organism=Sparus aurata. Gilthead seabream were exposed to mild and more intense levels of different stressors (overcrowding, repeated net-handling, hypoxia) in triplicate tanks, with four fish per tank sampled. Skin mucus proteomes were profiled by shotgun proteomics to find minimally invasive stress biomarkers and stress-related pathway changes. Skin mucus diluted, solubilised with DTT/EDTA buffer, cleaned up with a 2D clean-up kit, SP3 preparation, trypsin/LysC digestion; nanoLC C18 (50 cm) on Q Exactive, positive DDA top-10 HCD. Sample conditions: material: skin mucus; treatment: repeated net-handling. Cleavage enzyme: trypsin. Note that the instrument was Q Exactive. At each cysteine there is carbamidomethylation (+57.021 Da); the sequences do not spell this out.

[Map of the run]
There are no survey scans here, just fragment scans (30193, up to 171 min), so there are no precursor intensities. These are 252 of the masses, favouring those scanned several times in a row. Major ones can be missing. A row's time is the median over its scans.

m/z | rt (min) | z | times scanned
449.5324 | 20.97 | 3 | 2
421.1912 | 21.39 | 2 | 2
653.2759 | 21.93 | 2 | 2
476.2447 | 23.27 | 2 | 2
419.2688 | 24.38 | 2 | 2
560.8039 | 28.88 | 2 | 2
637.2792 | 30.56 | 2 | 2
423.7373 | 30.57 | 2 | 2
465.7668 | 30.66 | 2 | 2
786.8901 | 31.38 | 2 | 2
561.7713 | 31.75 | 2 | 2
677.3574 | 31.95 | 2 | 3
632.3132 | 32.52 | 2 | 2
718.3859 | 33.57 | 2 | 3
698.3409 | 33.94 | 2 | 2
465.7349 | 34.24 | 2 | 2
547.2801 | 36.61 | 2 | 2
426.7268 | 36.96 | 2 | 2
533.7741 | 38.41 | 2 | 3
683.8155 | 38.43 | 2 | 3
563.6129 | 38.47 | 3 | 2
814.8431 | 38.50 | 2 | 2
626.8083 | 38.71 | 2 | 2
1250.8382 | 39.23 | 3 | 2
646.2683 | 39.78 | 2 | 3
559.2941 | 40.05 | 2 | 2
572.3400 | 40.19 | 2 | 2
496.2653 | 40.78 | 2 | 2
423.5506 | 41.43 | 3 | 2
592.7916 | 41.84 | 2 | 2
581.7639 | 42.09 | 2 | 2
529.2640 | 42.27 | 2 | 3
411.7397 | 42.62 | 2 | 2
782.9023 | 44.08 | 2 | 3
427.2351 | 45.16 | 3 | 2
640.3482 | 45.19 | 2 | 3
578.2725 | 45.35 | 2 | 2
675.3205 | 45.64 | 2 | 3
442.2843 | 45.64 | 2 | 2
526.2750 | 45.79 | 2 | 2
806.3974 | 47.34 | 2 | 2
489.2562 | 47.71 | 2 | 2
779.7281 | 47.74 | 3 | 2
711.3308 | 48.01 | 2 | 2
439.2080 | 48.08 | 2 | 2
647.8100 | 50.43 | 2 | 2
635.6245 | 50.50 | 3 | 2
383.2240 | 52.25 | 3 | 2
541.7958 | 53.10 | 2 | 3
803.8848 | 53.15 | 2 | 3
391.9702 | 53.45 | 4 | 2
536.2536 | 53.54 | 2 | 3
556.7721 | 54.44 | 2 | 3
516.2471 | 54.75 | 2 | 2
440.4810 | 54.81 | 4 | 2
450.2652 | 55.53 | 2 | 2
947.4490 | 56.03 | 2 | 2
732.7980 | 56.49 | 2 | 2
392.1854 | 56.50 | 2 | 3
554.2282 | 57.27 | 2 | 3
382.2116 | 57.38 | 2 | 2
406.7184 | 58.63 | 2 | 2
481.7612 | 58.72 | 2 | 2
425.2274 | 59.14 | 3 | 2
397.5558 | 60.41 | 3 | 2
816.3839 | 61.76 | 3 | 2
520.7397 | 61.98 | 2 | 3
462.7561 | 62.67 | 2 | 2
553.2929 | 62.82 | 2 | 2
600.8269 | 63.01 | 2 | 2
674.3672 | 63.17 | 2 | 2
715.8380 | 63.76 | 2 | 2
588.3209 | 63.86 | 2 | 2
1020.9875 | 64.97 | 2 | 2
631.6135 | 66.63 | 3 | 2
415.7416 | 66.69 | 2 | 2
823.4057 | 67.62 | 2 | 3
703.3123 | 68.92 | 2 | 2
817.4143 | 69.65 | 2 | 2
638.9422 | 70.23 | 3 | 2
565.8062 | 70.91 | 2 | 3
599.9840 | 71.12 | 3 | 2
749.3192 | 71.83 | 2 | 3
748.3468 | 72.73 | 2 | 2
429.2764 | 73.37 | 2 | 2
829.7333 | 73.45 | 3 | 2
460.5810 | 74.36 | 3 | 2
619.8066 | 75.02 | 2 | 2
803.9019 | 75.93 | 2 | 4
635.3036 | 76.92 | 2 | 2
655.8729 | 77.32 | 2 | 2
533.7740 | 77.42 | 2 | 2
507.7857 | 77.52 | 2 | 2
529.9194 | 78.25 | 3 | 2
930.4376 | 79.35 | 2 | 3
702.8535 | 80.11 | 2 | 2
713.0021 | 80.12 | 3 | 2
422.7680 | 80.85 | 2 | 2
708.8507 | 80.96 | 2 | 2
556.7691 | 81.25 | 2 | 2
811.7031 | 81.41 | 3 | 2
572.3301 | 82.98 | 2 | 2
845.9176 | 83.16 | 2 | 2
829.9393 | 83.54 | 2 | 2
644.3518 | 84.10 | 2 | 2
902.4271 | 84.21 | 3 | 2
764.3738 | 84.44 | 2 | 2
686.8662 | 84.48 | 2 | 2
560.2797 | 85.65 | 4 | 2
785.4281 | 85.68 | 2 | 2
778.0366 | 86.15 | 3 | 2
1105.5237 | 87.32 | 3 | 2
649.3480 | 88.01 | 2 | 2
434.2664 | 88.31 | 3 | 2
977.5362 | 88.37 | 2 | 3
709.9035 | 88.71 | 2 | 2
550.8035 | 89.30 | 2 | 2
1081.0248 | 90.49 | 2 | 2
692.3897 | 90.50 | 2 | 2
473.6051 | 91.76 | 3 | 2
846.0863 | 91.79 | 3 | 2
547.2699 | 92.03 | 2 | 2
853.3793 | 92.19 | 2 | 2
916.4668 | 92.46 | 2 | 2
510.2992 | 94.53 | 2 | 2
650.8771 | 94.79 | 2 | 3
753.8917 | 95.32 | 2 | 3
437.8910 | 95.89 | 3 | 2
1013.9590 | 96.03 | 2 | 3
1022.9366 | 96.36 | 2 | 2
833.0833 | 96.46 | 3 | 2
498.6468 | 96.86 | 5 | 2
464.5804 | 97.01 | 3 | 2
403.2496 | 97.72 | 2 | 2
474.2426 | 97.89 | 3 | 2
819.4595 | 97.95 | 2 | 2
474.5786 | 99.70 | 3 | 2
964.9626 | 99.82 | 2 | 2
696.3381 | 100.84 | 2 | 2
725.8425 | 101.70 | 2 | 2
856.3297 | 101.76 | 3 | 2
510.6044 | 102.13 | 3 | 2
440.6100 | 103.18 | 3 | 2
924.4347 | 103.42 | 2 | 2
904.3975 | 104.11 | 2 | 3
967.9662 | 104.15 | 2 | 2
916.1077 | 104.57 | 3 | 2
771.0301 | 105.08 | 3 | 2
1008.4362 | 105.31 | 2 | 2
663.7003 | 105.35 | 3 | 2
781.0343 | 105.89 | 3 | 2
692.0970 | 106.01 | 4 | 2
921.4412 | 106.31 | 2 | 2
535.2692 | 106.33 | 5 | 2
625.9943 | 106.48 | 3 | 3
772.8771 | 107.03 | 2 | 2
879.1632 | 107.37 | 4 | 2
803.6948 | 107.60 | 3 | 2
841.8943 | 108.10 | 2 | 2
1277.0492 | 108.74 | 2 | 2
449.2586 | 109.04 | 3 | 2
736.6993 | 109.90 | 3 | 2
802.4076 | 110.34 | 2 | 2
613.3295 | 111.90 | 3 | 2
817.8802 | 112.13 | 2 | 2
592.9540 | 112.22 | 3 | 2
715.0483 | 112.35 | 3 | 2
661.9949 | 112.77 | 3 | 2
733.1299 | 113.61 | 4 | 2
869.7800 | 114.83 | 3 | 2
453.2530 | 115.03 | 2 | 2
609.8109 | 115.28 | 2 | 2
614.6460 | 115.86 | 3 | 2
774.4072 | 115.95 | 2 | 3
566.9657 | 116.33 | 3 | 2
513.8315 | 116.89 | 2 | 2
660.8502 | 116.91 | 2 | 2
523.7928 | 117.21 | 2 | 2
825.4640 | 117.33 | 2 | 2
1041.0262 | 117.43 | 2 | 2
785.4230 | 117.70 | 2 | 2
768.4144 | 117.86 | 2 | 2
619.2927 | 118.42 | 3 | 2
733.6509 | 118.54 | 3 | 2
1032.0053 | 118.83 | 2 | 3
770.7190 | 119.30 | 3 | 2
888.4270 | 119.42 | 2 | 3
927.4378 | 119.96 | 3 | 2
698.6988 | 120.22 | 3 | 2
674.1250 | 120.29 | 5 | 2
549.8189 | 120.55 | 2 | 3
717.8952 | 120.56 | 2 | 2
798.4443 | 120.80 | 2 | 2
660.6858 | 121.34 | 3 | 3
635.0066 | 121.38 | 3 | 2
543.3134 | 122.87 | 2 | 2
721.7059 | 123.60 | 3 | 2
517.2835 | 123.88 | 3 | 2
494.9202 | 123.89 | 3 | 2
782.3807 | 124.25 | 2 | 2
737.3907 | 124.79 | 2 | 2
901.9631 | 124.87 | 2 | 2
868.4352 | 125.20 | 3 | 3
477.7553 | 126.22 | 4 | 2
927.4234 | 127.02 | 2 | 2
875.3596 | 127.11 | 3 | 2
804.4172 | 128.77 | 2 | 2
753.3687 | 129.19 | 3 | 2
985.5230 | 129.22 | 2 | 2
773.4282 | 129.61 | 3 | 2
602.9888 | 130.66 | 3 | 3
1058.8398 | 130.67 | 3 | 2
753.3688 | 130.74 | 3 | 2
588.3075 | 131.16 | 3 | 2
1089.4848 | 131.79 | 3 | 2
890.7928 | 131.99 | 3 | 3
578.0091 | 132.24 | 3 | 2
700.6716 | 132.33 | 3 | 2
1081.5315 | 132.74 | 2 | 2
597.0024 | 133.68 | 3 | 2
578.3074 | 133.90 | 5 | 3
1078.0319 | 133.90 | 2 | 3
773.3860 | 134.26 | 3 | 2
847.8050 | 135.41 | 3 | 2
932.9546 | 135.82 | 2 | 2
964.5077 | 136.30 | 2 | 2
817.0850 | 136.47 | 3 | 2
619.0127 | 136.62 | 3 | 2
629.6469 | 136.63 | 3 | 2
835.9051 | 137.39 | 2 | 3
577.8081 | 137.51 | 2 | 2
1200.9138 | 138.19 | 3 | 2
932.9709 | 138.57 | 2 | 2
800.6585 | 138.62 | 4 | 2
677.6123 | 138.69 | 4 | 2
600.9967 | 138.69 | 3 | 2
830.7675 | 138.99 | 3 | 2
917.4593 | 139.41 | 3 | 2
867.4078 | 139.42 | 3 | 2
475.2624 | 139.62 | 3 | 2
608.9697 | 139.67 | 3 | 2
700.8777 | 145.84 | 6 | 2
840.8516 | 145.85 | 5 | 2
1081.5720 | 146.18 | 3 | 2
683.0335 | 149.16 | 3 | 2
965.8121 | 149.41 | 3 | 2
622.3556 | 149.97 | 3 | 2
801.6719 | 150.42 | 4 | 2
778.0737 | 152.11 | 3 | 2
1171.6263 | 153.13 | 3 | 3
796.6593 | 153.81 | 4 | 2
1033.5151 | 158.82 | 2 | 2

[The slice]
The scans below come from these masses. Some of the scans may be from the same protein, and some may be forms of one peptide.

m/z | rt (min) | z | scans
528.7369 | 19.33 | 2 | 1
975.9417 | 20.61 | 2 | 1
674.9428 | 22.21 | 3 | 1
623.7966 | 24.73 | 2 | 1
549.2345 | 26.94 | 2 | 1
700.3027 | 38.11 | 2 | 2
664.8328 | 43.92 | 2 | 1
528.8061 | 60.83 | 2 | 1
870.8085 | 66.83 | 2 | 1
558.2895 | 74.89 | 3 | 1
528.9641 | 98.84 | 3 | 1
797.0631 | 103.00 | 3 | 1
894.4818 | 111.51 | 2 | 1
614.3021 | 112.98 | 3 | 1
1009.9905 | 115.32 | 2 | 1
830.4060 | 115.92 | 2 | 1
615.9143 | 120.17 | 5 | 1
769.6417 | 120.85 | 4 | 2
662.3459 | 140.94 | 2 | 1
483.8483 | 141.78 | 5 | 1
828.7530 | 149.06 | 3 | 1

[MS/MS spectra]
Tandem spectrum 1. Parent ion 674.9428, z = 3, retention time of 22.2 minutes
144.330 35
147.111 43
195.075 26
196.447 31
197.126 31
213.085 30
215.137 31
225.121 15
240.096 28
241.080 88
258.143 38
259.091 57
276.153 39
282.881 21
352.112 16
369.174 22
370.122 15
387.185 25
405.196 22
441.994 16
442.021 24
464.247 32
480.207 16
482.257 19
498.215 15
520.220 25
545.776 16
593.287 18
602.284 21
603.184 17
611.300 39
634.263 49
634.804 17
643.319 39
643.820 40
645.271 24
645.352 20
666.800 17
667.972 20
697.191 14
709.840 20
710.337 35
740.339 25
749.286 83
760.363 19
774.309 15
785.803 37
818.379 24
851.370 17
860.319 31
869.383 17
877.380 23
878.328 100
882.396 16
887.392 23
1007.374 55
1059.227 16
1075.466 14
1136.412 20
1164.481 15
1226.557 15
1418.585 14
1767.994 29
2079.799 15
Plausible peptides:
1) IKEEEEEEEEDNDEEK - 0.99
Fragment ions:
878.328 → y7
749.286 → y6
1007.374 → y8
634.263 → y5
147.111 → y1
276.153 → y2
611.300 → b5-H2O
258.143 → y2-H2O
860.319 → y7-H2O
387.185 → y3-H2O
520.220 → y4
740.339 → b6-H2O
887.392 → b7
405.196 → y3
1136.412 → y9
482.257 → b4-H2O
869.383 → b7-H2O

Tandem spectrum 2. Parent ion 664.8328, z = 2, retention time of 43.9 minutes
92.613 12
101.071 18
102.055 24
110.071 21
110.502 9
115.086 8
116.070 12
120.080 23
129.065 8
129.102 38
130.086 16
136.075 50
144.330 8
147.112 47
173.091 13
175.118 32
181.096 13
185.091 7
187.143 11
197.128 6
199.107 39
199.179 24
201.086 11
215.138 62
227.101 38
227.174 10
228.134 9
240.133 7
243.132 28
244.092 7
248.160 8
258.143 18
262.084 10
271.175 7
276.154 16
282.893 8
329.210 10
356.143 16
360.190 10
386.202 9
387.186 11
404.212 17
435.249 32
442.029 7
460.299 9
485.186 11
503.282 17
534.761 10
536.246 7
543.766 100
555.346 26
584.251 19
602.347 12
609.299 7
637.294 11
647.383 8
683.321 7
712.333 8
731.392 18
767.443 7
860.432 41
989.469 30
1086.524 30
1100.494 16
Plausible peptides:
1) LEPEEEVVQEK - 0.99
Fragment ions:
543.766 → y9²⁺
215.138 → a2
147.112 → y1
860.432 → y7
199.107 → int. EP-CO
227.101 → int. EP
129.102 → y1-H2O
989.469 → y8
1086.524 → y9
243.132 → b2
102.055 → imm. E
584.251 → int. PEEEV
101.071 → imm. Q
731.392 → y6
258.143 → y2-H2O
503.282 → y4
404.212 → y3
130.086 → y1-NH3
276.154 → y2
356.143 → int. EPE
602.347 → y5
485.186 → int. EPEE
387.186 → y3-NH3
534.761 → y9-H2O²⁺
386.202 → y3-H2O
228.134 → int. VQ
683.321 → int. PEEEVV

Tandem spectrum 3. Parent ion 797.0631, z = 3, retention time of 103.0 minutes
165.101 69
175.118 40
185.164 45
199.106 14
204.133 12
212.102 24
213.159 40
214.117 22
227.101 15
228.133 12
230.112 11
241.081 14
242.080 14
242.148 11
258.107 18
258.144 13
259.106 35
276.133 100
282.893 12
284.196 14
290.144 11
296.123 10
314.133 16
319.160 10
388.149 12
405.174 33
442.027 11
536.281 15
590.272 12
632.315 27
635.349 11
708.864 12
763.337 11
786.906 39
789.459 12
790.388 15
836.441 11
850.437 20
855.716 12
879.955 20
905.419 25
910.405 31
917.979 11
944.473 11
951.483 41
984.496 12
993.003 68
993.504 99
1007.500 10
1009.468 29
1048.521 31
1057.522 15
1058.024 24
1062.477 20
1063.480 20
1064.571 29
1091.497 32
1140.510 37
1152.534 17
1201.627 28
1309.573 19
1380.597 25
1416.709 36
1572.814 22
Plausible peptides:
1) FQEPESVGVSQHLTNTVFVDR - 0.99
Fragment ions:
276.133 → b2
993.504 → y18²⁺ iso1
993.003 → y18²⁺
951.483 → y8
175.118 → y1
786.906 → y14²⁺
1416.709 → y12
259.106 → b2-NH3
405.174 → b3
1048.521 → y19-H2O²⁺
1064.571 → y9
1201.627 → y10
1058.024 → y19²⁺ iso1
1572.814 → y14
879.955 → y16²⁺
850.437 → y7
258.107 → int. QE
314.133 → int. PES
227.101 → int. EP
536.281 → y4
1057.522 → y19²⁺
199.106 → int. EP-CO
984.496 → y18-NH3²⁺
388.149 → b3-NH3
708.864 → y12²⁺
944.473 → y17²⁺
230.112 → int. QE-CO
836.441 → y15²⁺
290.144 → y2
635.349 → y5
296.123 → int. PES-H2O

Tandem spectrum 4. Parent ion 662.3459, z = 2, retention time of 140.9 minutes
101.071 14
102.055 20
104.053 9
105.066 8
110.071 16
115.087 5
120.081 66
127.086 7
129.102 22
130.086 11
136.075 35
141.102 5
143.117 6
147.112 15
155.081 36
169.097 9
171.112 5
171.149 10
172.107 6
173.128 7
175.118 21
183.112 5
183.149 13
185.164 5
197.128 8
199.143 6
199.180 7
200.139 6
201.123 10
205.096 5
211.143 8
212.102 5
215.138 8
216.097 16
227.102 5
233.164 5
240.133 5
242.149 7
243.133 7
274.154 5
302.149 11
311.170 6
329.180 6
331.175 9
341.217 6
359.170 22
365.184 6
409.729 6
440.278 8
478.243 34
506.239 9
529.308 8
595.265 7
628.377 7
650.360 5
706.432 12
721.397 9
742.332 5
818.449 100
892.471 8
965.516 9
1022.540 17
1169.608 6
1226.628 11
Plausible peptides:
1) PGFGFPAFSGIAR - 0.99
Fragment ions:
818.449 → y8
120.081 → imm. F
155.081 → b2
478.243 → a5
359.170 → b4
175.118 → y1
1022.540 → y10
302.149 → b3
1226.628 → y12
965.516 → y9
721.397 → y7
506.239 → b5
169.097 → int. PA
331.175 → a4
127.086 → a2
242.149 → int. GIA
1169.608 → y11
409.729 → y8²⁺
329.180 → int. SGIA
143.117 → int. GI-CO
650.360 → y6
141.102 → int. PA-CO
171.112 → int. GI
274.154 → a3
205.096 → int. GF

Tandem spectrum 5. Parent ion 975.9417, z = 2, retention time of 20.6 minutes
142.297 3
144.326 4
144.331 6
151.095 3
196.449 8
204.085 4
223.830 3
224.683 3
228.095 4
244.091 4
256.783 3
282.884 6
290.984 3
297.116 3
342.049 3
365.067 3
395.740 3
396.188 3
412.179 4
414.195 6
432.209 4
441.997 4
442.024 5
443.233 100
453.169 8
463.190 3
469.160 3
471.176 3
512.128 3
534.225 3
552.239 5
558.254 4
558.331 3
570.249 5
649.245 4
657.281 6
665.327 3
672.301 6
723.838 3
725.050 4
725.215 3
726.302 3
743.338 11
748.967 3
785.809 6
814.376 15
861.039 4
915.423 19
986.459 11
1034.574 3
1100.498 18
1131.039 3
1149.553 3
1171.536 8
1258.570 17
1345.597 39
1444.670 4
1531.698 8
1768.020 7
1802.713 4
Plausible peptides:
1) ASSSSSVSSANATAANDPGNR - 0.99
Fragment ions:
443.233 → y4
1345.597 → y14
915.423 → y9
1100.498 → y11
1258.570 → y13
814.376 → y8
743.338 → y7
986.459 → y10
1171.536 → y12
1531.698 → y16
672.301 → y6
1444.670 → y15
228.095 → b3-H2O
558.254 → y5

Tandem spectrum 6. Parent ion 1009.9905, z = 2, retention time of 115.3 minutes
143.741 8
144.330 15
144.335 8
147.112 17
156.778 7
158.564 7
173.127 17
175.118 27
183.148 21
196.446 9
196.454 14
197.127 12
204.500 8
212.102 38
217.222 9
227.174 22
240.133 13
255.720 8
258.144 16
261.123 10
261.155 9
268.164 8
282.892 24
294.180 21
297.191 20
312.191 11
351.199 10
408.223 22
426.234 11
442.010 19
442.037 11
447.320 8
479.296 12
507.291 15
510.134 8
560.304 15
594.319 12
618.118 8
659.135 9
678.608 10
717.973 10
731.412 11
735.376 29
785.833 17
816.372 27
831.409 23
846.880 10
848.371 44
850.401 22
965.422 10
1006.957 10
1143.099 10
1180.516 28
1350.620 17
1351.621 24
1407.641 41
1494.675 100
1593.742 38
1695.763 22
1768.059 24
Plausible peptides:
1) GGPLTVSGGLSQDDINAFDR - 0.99
Fragment ions:
1494.675 → y14
1407.641 → y13
212.102 → b3
1593.742 → y15
735.376 → y6
1180.516 → y10
175.118 → y1
1351.621 → y12 iso1
850.401 → y7
408.223 → b5-H2O
294.180 → int. PLT-H2O
1350.620 → y12
258.144 → int. GLS
507.291 → b6-H2O
240.133 → int. GLS-H2O
594.319 → b7-H2O
426.234 → b5
312.191 → int. PLT
965.422 → y8
268.164 → int. GPL

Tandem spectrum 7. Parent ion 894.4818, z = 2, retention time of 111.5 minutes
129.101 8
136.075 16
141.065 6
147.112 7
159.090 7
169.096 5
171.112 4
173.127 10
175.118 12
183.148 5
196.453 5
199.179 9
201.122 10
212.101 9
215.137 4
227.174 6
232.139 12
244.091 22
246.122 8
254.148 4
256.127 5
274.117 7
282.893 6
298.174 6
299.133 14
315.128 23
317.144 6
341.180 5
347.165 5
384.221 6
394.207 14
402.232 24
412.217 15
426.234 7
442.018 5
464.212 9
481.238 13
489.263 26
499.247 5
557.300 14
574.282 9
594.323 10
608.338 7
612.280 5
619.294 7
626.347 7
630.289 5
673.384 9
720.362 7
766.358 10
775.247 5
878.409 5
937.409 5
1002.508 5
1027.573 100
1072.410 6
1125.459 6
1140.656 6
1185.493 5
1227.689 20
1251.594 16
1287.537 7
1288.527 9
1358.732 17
Plausible peptides:
1) GTASIMSIPASVAISPSAK - 0.99
Fragment ions:
1027.573 → y11
489.263 → y5
402.232 → y4
1227.689 → y13
1358.732 → y14
412.217 → b5-H2O
299.133 → b4-H2O
201.122 → y2-NH3
212.101 → b3-H2O
673.384 → y7
129.101 → y1-H2O
426.234 → int. PASVA
147.112 → y1
384.221 → y4-H2O
1140.656 → y12
298.174 → int. SIP
317.144 → b4
141.065 → b2-H2O
630.289 → b7-H2O
169.096 → int. PA
256.127 → int. PAS
171.112 → int. VA

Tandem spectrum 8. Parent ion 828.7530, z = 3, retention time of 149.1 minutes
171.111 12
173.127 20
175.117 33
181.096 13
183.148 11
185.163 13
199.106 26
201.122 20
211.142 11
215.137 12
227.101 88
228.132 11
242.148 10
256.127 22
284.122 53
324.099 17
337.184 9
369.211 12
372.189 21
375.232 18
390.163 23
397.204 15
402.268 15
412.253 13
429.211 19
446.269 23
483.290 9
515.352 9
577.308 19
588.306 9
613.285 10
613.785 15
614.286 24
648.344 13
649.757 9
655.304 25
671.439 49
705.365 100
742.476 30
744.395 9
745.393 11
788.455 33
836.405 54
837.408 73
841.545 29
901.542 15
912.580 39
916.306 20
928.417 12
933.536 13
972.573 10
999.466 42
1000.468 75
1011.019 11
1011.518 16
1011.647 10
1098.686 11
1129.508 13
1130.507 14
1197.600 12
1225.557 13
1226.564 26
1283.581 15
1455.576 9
Plausible peptides:
1) YCTFNDDIQGTASVAVAGVIAALK - 0.90
Fragment ions:
671.439 → y7
912.580 → y10
742.476 → y8
841.545 → y9
916.306 → b7
324.099 → b2
402.268 → y4
1098.686 → y12
1011.647 → y11
515.352 → y5
1455.576 → b13-H2O

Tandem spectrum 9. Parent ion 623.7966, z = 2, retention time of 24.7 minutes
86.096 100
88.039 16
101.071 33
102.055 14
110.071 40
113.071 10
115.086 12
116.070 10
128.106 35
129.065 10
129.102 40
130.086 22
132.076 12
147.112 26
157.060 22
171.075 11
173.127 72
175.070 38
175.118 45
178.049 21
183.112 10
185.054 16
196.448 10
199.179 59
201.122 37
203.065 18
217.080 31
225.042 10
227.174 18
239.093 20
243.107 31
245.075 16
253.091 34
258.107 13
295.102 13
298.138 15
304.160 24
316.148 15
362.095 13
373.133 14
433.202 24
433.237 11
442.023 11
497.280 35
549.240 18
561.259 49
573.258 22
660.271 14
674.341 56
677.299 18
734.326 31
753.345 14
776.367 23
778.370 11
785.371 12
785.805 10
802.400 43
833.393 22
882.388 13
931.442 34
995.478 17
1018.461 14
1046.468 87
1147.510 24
Plausible peptides:
1) VTDEQLQEER - 0.99
Fragment ions:
86.096 → imm. L/I
1046.468 → y8
173.127 → a2
674.341 → y5
561.259 → y4
175.118 → y1
802.400 → y6
201.122 → b2
931.442 → y7
101.071 → imm. Q
217.080 → int. TD
1147.510 → y9
304.160 → y2
433.202 → y3
88.039 → imm. D
245.075 → int. DE
298.138 → b3-H2O
316.148 → b3
102.055 → imm. E
373.133 → int. DEQ
258.107 → int. EQ
785.371 → y6-NH3
183.112 → b2-H2O

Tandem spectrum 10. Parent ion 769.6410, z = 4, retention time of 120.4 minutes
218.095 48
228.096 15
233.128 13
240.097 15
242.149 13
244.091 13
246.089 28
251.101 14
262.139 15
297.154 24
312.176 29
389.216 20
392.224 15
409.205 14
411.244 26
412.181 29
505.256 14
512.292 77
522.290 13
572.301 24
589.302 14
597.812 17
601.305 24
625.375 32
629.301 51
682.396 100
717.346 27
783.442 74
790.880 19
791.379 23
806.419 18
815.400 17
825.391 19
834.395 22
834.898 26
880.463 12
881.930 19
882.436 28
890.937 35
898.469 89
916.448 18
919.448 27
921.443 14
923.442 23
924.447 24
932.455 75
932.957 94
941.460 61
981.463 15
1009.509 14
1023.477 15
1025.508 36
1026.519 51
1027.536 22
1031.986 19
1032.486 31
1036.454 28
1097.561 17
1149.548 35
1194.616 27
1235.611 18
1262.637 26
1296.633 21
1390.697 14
Plausible peptides:
1) YSLAGHPSQNQLHFSLTPAQDTGLTVHR - 0.99
Fragment ions:
682.396 → y6
932.957 → b17-H2O²⁺ iso1
898.469 → y8
512.292 → y4
932.455 → b17-H2O²⁺
783.442 → y7
1026.519 → y9
629.301 → b6
1025.508 → b19²⁺
890.937 → b16²⁺
625.375 → y5
312.176 → y2
412.181 → int. PAQD
882.436 → b16-H2O²⁺ iso1
717.346 → b13²⁺
1194.616 → y11
834.898 → b15²⁺ iso1
411.244 → y3
297.154 → int. PAQ
601.305 → a6
791.379 → b14²⁺ iso1
834.395 → b15²⁺
1296.633 → b12
790.880 → b14²⁺
825.391 → b15-H2O²⁺
881.930 → b16-H2O²⁺
597.812 → y11²⁺
1097.561 → y10
392.224 → y7²⁺
505.256 → y9-NH3²⁺
251.101 → b2
1009.509 → y9-NH3
589.302 → y11-NH3²⁺
244.091 → int. QD
242.149 → int. QL
880.463 → y8-H2O

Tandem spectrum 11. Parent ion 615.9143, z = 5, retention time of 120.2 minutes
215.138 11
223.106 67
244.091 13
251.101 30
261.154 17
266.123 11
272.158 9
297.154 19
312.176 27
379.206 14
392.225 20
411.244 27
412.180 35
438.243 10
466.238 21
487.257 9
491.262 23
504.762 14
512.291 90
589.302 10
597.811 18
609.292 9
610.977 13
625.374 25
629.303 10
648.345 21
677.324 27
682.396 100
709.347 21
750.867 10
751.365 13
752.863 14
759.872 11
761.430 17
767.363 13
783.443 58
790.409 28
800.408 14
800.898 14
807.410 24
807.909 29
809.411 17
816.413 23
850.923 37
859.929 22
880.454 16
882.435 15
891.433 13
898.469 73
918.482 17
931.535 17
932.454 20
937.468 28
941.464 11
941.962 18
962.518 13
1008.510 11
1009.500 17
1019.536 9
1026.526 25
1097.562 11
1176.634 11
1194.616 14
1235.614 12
The same neutral mass as scan 10, in a different charge state and at about the same time. Shared peaks include scan 10's y6, y7, y7²⁺, y8, y9, y10, y11 and y11²⁺.
Plausible peptides:
1) YSLAGHPSQNQLHFSLTPAQDTGLTVHR - 0.99
Fragment ions:
682.396 → y6
512.291 → y4
898.469 → y8
223.106 → a2
783.443 → y7
412.180 → int. PAQD
251.101 → b2
411.244 → y3
312.176 → y2
625.374 → y5
1026.526 → y9
816.413 → y22³⁺
932.454 → b17-H2O²⁺
392.225 → y7²⁺
297.154 → int. PAQ
597.811 → y11²⁺
941.962 → b17²⁺ iso1
1009.500 → y9-NH3
880.454 → y8-H2O
1194.616 → y11
504.762 → y9-H2O²⁺
379.206 → int. QLH
244.091 → int. QD
1097.562 → y10
266.123 → int. AGH
215.138 → int. LT
941.464 → b17²⁺
1008.510 → y9-H2O
629.303 → b6
589.302 → y11-NH3²⁺
272.158 → int. SLA

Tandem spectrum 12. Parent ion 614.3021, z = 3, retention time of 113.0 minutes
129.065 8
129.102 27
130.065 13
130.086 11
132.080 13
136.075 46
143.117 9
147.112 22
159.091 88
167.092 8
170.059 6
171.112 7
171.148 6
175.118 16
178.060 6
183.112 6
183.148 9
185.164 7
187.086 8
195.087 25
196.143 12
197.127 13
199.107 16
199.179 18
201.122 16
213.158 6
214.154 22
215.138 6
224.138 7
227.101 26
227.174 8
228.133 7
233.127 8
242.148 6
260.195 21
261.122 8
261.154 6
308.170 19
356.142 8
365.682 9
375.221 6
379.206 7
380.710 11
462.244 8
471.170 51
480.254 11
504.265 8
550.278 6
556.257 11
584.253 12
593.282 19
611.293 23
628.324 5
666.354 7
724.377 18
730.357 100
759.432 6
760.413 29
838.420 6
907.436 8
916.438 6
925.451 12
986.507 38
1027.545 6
Plausible peptides:
1) GHIATMLNSWPEEDIK - 0.99
Fragment ions:
730.357 → y6
159.091 → imm. W
471.170 → int. PEED
129.102 → y1-H2O
227.101 → int. PE
195.087 → b2
611.293 → b6
147.112 → y1
260.195 → y2
308.170 → b3
593.282 → b6-H2O
724.377 → b7
199.107 → int. PE-CO
925.451 → b9
584.253 → int. PEEDI
130.086 → y1-NH3
480.254 → b5
365.682 → y6²⁺
504.265 → y4
907.436 → b9-H2O
356.142 → int. PEE
462.244 → b5-H2O
167.092 → a2
379.206 → b4
228.133 → int. LN
375.221 → y3
916.438 → y7
838.420 → b8

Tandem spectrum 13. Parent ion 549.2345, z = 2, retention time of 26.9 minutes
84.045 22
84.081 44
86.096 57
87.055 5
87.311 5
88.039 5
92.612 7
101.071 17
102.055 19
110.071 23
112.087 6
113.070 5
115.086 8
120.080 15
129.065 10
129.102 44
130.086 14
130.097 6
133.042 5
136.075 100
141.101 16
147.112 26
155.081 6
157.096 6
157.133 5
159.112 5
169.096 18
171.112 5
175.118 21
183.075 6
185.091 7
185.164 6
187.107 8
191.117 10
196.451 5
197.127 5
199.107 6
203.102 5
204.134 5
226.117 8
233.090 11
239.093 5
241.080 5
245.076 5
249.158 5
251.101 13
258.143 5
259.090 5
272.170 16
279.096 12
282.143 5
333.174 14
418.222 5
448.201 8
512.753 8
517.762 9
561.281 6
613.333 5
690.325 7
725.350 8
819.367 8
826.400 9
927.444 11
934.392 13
Plausible peptides:
1) YDEEIDGEK - 0.99
Fragment ions:
136.075 → imm. Y
86.096 → imm. L/I
84.081 → imm. K-NH3
129.102 → y1-H2O
147.112 → y1
84.045 → imm. E-H2O
102.055 → imm. E
333.174 → y3
130.086 → y1-NH3
251.101 → a2
934.392 → y8
279.096 → b2
448.201 → y4
819.367 → y7
690.325 → y6
561.281 → y5
88.039 → imm. D
258.143 → y2-H2O

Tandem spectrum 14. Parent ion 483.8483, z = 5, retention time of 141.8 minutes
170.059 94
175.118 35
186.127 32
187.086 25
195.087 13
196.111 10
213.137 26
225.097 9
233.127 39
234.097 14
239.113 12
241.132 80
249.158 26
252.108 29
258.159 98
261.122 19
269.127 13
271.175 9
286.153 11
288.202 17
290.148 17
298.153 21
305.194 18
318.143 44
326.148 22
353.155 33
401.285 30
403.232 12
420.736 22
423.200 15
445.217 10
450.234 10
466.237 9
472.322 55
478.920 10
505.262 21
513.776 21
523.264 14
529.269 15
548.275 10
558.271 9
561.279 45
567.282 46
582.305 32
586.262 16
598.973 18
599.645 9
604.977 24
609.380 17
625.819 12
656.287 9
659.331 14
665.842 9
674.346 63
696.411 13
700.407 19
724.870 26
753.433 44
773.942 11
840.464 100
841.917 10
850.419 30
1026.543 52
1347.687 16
Plausible peptides:
1) WVGPYIGGHTPSHWSGSHAILR - 0.99
Fragment ions:
840.464 → y8
258.159 → a2
674.346 → y12²⁺
472.322 → y4
1026.543 → y9
567.282 → y16³⁺
753.433 → y7
318.143 → int. GPY
233.127 → int. PY-CO
175.118 → y1
353.155 → int. GGHT
582.305 → y10²⁺
401.285 → y3
850.419 → y16²⁺
252.108 → int. GGH
724.870 → y13²⁺
604.977 → y17³⁺
420.736 → y8²⁺
513.776 → y9²⁺
505.262 → y9-NH3²⁺
261.122 → int. PY
305.194 → y5²⁺
609.380 → y5
288.202 → y2
1347.687 → y12
423.200 → int. HTPS
529.269 → y14³⁺
659.331 → y18³⁺
696.411 → y6
195.087 → int. GH
239.113 → int. HT
625.819 → y11²⁺
286.153 → b2
548.275 → y15³⁺
271.175 → y2-NH3
225.097 → int. SH

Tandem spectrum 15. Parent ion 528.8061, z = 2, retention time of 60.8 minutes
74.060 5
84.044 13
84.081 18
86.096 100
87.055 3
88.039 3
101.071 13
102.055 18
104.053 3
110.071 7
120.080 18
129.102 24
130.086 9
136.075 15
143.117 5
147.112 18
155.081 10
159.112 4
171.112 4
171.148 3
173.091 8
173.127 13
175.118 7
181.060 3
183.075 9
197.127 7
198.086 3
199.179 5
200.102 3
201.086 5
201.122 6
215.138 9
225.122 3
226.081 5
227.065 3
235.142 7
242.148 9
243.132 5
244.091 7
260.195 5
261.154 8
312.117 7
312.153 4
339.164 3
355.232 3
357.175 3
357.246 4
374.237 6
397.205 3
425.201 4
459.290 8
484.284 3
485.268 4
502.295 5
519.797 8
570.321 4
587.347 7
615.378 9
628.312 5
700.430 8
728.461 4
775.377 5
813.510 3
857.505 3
Plausible peptides:
1) QDILQAQLK - 0.99
Fragment ions:
86.096 → imm. L/I
129.102 → y1-H2O
84.081 → imm. K-NH3
147.112 → y1
101.071 → a1
84.044 → imm. Q-NH3
130.086 → y1-NH3
519.797 → parent-H2O²⁺
459.290 → y4
700.430 → y6
244.091 → b2
587.347 → y5
226.081 → b2-H2O
260.195 → y2
570.321 → y5-NH3
355.232 → int. ILQ
813.510 → y7
339.164 → b3-H2O
227.065 → b2-NH3
88.039 → imm. D
357.175 → b3

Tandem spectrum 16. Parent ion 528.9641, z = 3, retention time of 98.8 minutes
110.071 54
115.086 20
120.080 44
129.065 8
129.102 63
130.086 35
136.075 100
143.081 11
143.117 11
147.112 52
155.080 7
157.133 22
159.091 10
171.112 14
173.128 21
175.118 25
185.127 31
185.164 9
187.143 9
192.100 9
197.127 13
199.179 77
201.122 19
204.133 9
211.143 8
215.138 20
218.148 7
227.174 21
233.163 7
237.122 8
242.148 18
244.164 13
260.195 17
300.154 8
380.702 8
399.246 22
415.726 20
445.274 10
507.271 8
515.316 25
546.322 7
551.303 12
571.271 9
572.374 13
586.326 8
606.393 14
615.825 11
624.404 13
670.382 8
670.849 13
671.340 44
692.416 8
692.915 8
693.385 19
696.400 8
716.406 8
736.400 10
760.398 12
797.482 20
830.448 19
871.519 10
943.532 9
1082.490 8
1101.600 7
Plausible peptides:
1) LLQEGTLHFTGGALK - 0.99
Fragment ions:
199.179 → a2
129.102 → y1-H2O
110.071 → imm. H
147.112 → y1
671.340 → y13-NH3²⁺
120.080 → imm. F
130.086 → y1-NH3
185.127 → int. AL
157.133 → int. AL-CO
227.174 → b2
215.138 → int. TL
415.726 → y8²⁺
693.385 → y7
830.448 → y8
242.148 → int. LQ
260.195 → y2
670.849 → y13-H2O²⁺
197.127 → int. TL-H2O
551.303 → y11²⁺
615.825 → y12²⁺
736.400 → y14²⁺
445.274 → y5
187.143 → int. TL-CO
943.532 → y9
129.065 → int. GA
546.322 → y6
1101.600 → y11

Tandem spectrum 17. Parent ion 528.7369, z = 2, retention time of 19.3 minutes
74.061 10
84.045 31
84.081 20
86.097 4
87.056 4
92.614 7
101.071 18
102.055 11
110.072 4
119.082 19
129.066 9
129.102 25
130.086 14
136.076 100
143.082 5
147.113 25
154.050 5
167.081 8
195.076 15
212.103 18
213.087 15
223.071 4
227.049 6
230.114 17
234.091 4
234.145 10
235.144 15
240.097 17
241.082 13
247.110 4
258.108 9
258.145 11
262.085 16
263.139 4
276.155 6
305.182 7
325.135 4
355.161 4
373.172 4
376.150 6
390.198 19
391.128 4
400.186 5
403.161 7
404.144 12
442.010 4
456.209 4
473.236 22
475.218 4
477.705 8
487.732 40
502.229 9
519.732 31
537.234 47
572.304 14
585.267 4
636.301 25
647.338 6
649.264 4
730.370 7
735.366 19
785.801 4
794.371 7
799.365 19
Plausible peptides:
1) QEYVM(ox)NEK - 0.99
Fragment ions:
136.076 → imm. Y
537.234 → y4
519.732 → parent-H2O²⁺
84.045 → imm. E-H2O
636.301 → y5
147.113 → y1
129.102 → y1-H2O
473.236 → y4-CH4SO
84.081 → imm. K-NH3
735.366 → y6-CH4SO
799.365 → y6
390.198 → y3
101.071 → a1
240.097 → b2-H2O
230.114 → a2
262.085 → int. M(ox)N
235.144 → int. YV-CO
130.086 → y1-NH3
572.304 → y5-CH4SO
241.082 → b2-NH3
404.144 → b3-NH3
102.055 → imm. E
258.145 → y2-H2O
502.229 → b4-H2O
258.108 → b2
403.161 → b3-H2O
276.155 → y2
400.186 → y6²⁺
234.091 → int. M(ox)N-CO
391.128 → int. M(ox)NE
247.110 → int. VM(ox)
649.264 → b5-H2O
373.172 → y3-NH3
263.139 → int. YV
87.056 → imm. N

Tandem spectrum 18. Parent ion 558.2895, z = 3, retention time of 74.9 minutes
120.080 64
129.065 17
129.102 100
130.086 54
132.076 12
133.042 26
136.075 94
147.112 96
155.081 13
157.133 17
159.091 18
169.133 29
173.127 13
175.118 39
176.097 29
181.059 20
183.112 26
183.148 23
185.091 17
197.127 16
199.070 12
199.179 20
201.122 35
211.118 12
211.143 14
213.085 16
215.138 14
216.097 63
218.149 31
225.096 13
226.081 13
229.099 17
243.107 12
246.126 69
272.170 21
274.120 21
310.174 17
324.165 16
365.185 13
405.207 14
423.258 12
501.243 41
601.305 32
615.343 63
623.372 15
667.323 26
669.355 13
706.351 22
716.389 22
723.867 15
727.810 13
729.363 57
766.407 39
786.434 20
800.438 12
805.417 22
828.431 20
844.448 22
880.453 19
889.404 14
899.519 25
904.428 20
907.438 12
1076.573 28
Plausible peptides:
1) CLVSHPVNPPYYVK - 0.90
Fragment ions:
129.102 → y1-H2O
147.112 → y1
136.075 → imm. Y
246.126 → a2
130.086 → y1-NH3
766.407 → y6
1076.573 → y9
133.042 → a1
274.120 → b2
880.453 → y7
324.165 → int. VSH
669.355 → y5
907.438 → b8

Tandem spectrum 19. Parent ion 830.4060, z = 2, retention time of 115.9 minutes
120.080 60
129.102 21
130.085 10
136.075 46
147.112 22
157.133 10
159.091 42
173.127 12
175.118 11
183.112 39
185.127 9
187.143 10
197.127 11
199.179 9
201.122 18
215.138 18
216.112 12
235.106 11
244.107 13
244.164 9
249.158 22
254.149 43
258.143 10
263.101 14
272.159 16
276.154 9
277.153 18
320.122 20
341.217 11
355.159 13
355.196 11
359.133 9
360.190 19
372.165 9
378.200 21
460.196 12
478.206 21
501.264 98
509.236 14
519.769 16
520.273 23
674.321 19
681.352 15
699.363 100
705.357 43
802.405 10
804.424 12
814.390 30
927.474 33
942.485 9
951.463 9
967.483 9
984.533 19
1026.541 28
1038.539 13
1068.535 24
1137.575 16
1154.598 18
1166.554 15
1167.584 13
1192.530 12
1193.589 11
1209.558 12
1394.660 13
Plausible peptides:
1) FDGWQVLDPTPQEK - 0.99
Fragment ions:
699.363 → y6
501.264 → y4
120.080 → imm. F
159.091 → imm. W
927.474 → y8
814.390 → y7
1026.541 → y9
147.112 → y1
129.102 → y1-H2O
320.122 → b3
1154.598 → y10
1137.575 → y10-NH3
681.352 → y6-H2O
263.101 → b2
244.107 → int. GW
355.159 → int. PQE
216.112 → int. GW-CO
341.217 → int. QVL
235.106 → a2
258.143 → y2-H2O
130.085 → y1-NH3
359.133 → int. DGW
372.165 → int. GWQ
276.154 → y2

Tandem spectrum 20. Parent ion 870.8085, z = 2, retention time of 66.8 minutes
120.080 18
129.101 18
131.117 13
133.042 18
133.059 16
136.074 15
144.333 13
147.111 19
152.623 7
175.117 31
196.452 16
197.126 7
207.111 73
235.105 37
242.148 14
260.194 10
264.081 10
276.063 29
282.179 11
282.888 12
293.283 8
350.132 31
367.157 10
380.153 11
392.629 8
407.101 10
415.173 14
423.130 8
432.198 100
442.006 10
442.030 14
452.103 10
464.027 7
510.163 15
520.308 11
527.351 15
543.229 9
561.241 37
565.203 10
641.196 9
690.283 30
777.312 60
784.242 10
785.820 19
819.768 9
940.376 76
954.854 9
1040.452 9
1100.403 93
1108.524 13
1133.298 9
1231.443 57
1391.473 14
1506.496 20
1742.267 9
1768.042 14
Plausible peptides:
1) SFDCMCYSEEPCR - 0.99
Fragment ions:
432.198 → y3
1100.403 → y8
940.376 → y7
207.111 → a2
777.312 → y6
1231.443 → y9
235.105 → b2
561.241 → y4
175.117 → y1
350.132 → b3
690.283 → y5
276.063 → int. DC
1506.496 → y11
120.080 → imm. F
133.042 → imm. C(cam)
510.163 → b4
136.074 → imm. Y
415.173 → y3-NH3
1391.473 → y10
380.153 → y6-H2O²⁺
452.103 → int. CMC
407.101 → int. DCM
641.196 → b5
543.229 → y4-H2O
423.130 → int. FDC

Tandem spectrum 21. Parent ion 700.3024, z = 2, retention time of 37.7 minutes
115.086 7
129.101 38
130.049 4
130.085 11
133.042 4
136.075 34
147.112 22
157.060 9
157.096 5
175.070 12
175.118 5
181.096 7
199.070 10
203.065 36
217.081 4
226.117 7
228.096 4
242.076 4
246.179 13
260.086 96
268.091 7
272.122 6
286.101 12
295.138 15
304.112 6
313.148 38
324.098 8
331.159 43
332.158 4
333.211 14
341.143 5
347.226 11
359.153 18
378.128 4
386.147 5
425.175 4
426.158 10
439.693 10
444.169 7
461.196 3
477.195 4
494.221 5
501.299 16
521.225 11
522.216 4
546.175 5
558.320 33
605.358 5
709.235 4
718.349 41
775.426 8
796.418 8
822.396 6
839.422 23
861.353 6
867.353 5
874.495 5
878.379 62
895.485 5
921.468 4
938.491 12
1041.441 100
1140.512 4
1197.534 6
Plausible peptides:
1) SDGVYCCGPASVK - 0.99
Fragment ions:
1041.441 → y9
260.086 → b3
878.379 → y8
331.159 → a4
718.349 → y7
313.148 → int. GPAS
129.101 → y1-H2O
203.065 → b2
136.075 → imm. Y
558.320 → y6
147.112 → y1
359.153 → b4
501.299 → y5
333.211 → y3
246.179 → y2
175.070 → a2
521.225 → y9²⁺
130.085 → y1-NH3
439.693 → y8²⁺
324.098 → int. YC
226.117 → int. GPA
1197.534 → y11
272.122 → int. DGV
861.353 → y8-NH3
157.096 → int. GV
494.221 → a5
341.143 → b4-H2O
386.147 → int. CGPA
522.216 → b5
242.076 → b3-H2O
133.042 → imm. C(cam)
1140.512 → y10

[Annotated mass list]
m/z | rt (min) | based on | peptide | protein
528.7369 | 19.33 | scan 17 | QEYVM(ox)NEK | Protein-glutamine gamma-glutamyltransferase 2 (A0A671URP0)
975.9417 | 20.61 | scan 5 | ASSSSSVSSANATAANDPGNR | TRIM36
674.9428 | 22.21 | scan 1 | IKEEEEEEEEDNDEEK | sart1
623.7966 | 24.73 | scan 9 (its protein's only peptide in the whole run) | VTDEQLQEER | ATP8B1 (rests on one peptide)
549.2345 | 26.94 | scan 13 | YDEEIDGEK | sart1
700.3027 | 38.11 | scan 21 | SDGVYCCGPASVK | Protein-glutamine gamma-glutamyltransferase 2 (A0A671URP0)
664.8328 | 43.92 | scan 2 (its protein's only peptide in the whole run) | LEPEEEVVQEK | RBM25 (rests on one peptide)
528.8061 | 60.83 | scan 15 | QDILQAQLK | rilp
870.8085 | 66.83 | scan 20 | SFDCMCYSEEPCR | SPAM1
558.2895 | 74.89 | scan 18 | CLVSHPVNPPYYVK | CRYL1
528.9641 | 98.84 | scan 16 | LLQEGTLHFTGGALK | blvra
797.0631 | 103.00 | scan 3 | FQEPESVGVSQHLTNTVFVDR | SRSF11
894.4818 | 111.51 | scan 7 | GTASIMSIPASVAISPSAK | Protein-glutamine gamma-glutamyltransferase 2 (A0A671URP0)
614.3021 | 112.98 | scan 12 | GHIATMLNSWPEEDIK | ME3
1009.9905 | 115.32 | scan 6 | GGPLTVSGGLSQDDINAFDR | SPAM1
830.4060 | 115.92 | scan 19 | FDGWQVLDPTPQEK | Protein-glutamine gamma-glutamyltransferase 2 (A0A671URP0)
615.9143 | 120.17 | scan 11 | YSLAGHPSQNQLHFSLTPAQDTGLTVHR | von Willebrand factor A domain containing 5A (A0A671W9F6)
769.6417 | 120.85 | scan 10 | YSLAGHPSQNQLHFSLTPAQDTGLTVHR | von Willebrand factor A domain containing 5A (A0A671W9F6)
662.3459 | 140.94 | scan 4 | PGFGFPAFSGIAR | blvra
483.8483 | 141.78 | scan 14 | WVGPYIGGHTPSHWSGSHAILR | Protein-glutamine gamma-glutamyltransferase 2 (A0A671URP0)
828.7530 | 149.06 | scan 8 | YCTFNDDIQGTASVAVAGVIAALK | ME3

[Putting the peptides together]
- Scans 1 and 13: 2 peptides of Spliceosome associated factor 1, recruiter of U4/U6.U5 tri-snRNP (sart1, A0A671YAQ5). These scans cover residues 314-322 and 427-442 of its 783 residues.
- Scans 4 and 16: 2 peptides of Biliverdin reductase A (blvra, A0A671UCA6). These scans cover residues 139-166 of its 289 residues.
- Scans 6 and 20: 2 peptides of Hyaluronidase (SPAM1, A0A671UDD2). These scans cover residues 410-442 of its 482 residues.
- Scans 7, 14, 17, 19 and 21: 5 peptides of Protein-glutamine gamma-glutamyltransferase 2 (A0A671URP0). These scans cover residues 73-91, 162-169, 246-267 and 358-384 of its 460 residues.
- Scans 8 and 12: 2 peptides of Malic enzyme (ME3, A0A671V5N0). These scans cover residues 177-192 and 309-332 of its 615 residues.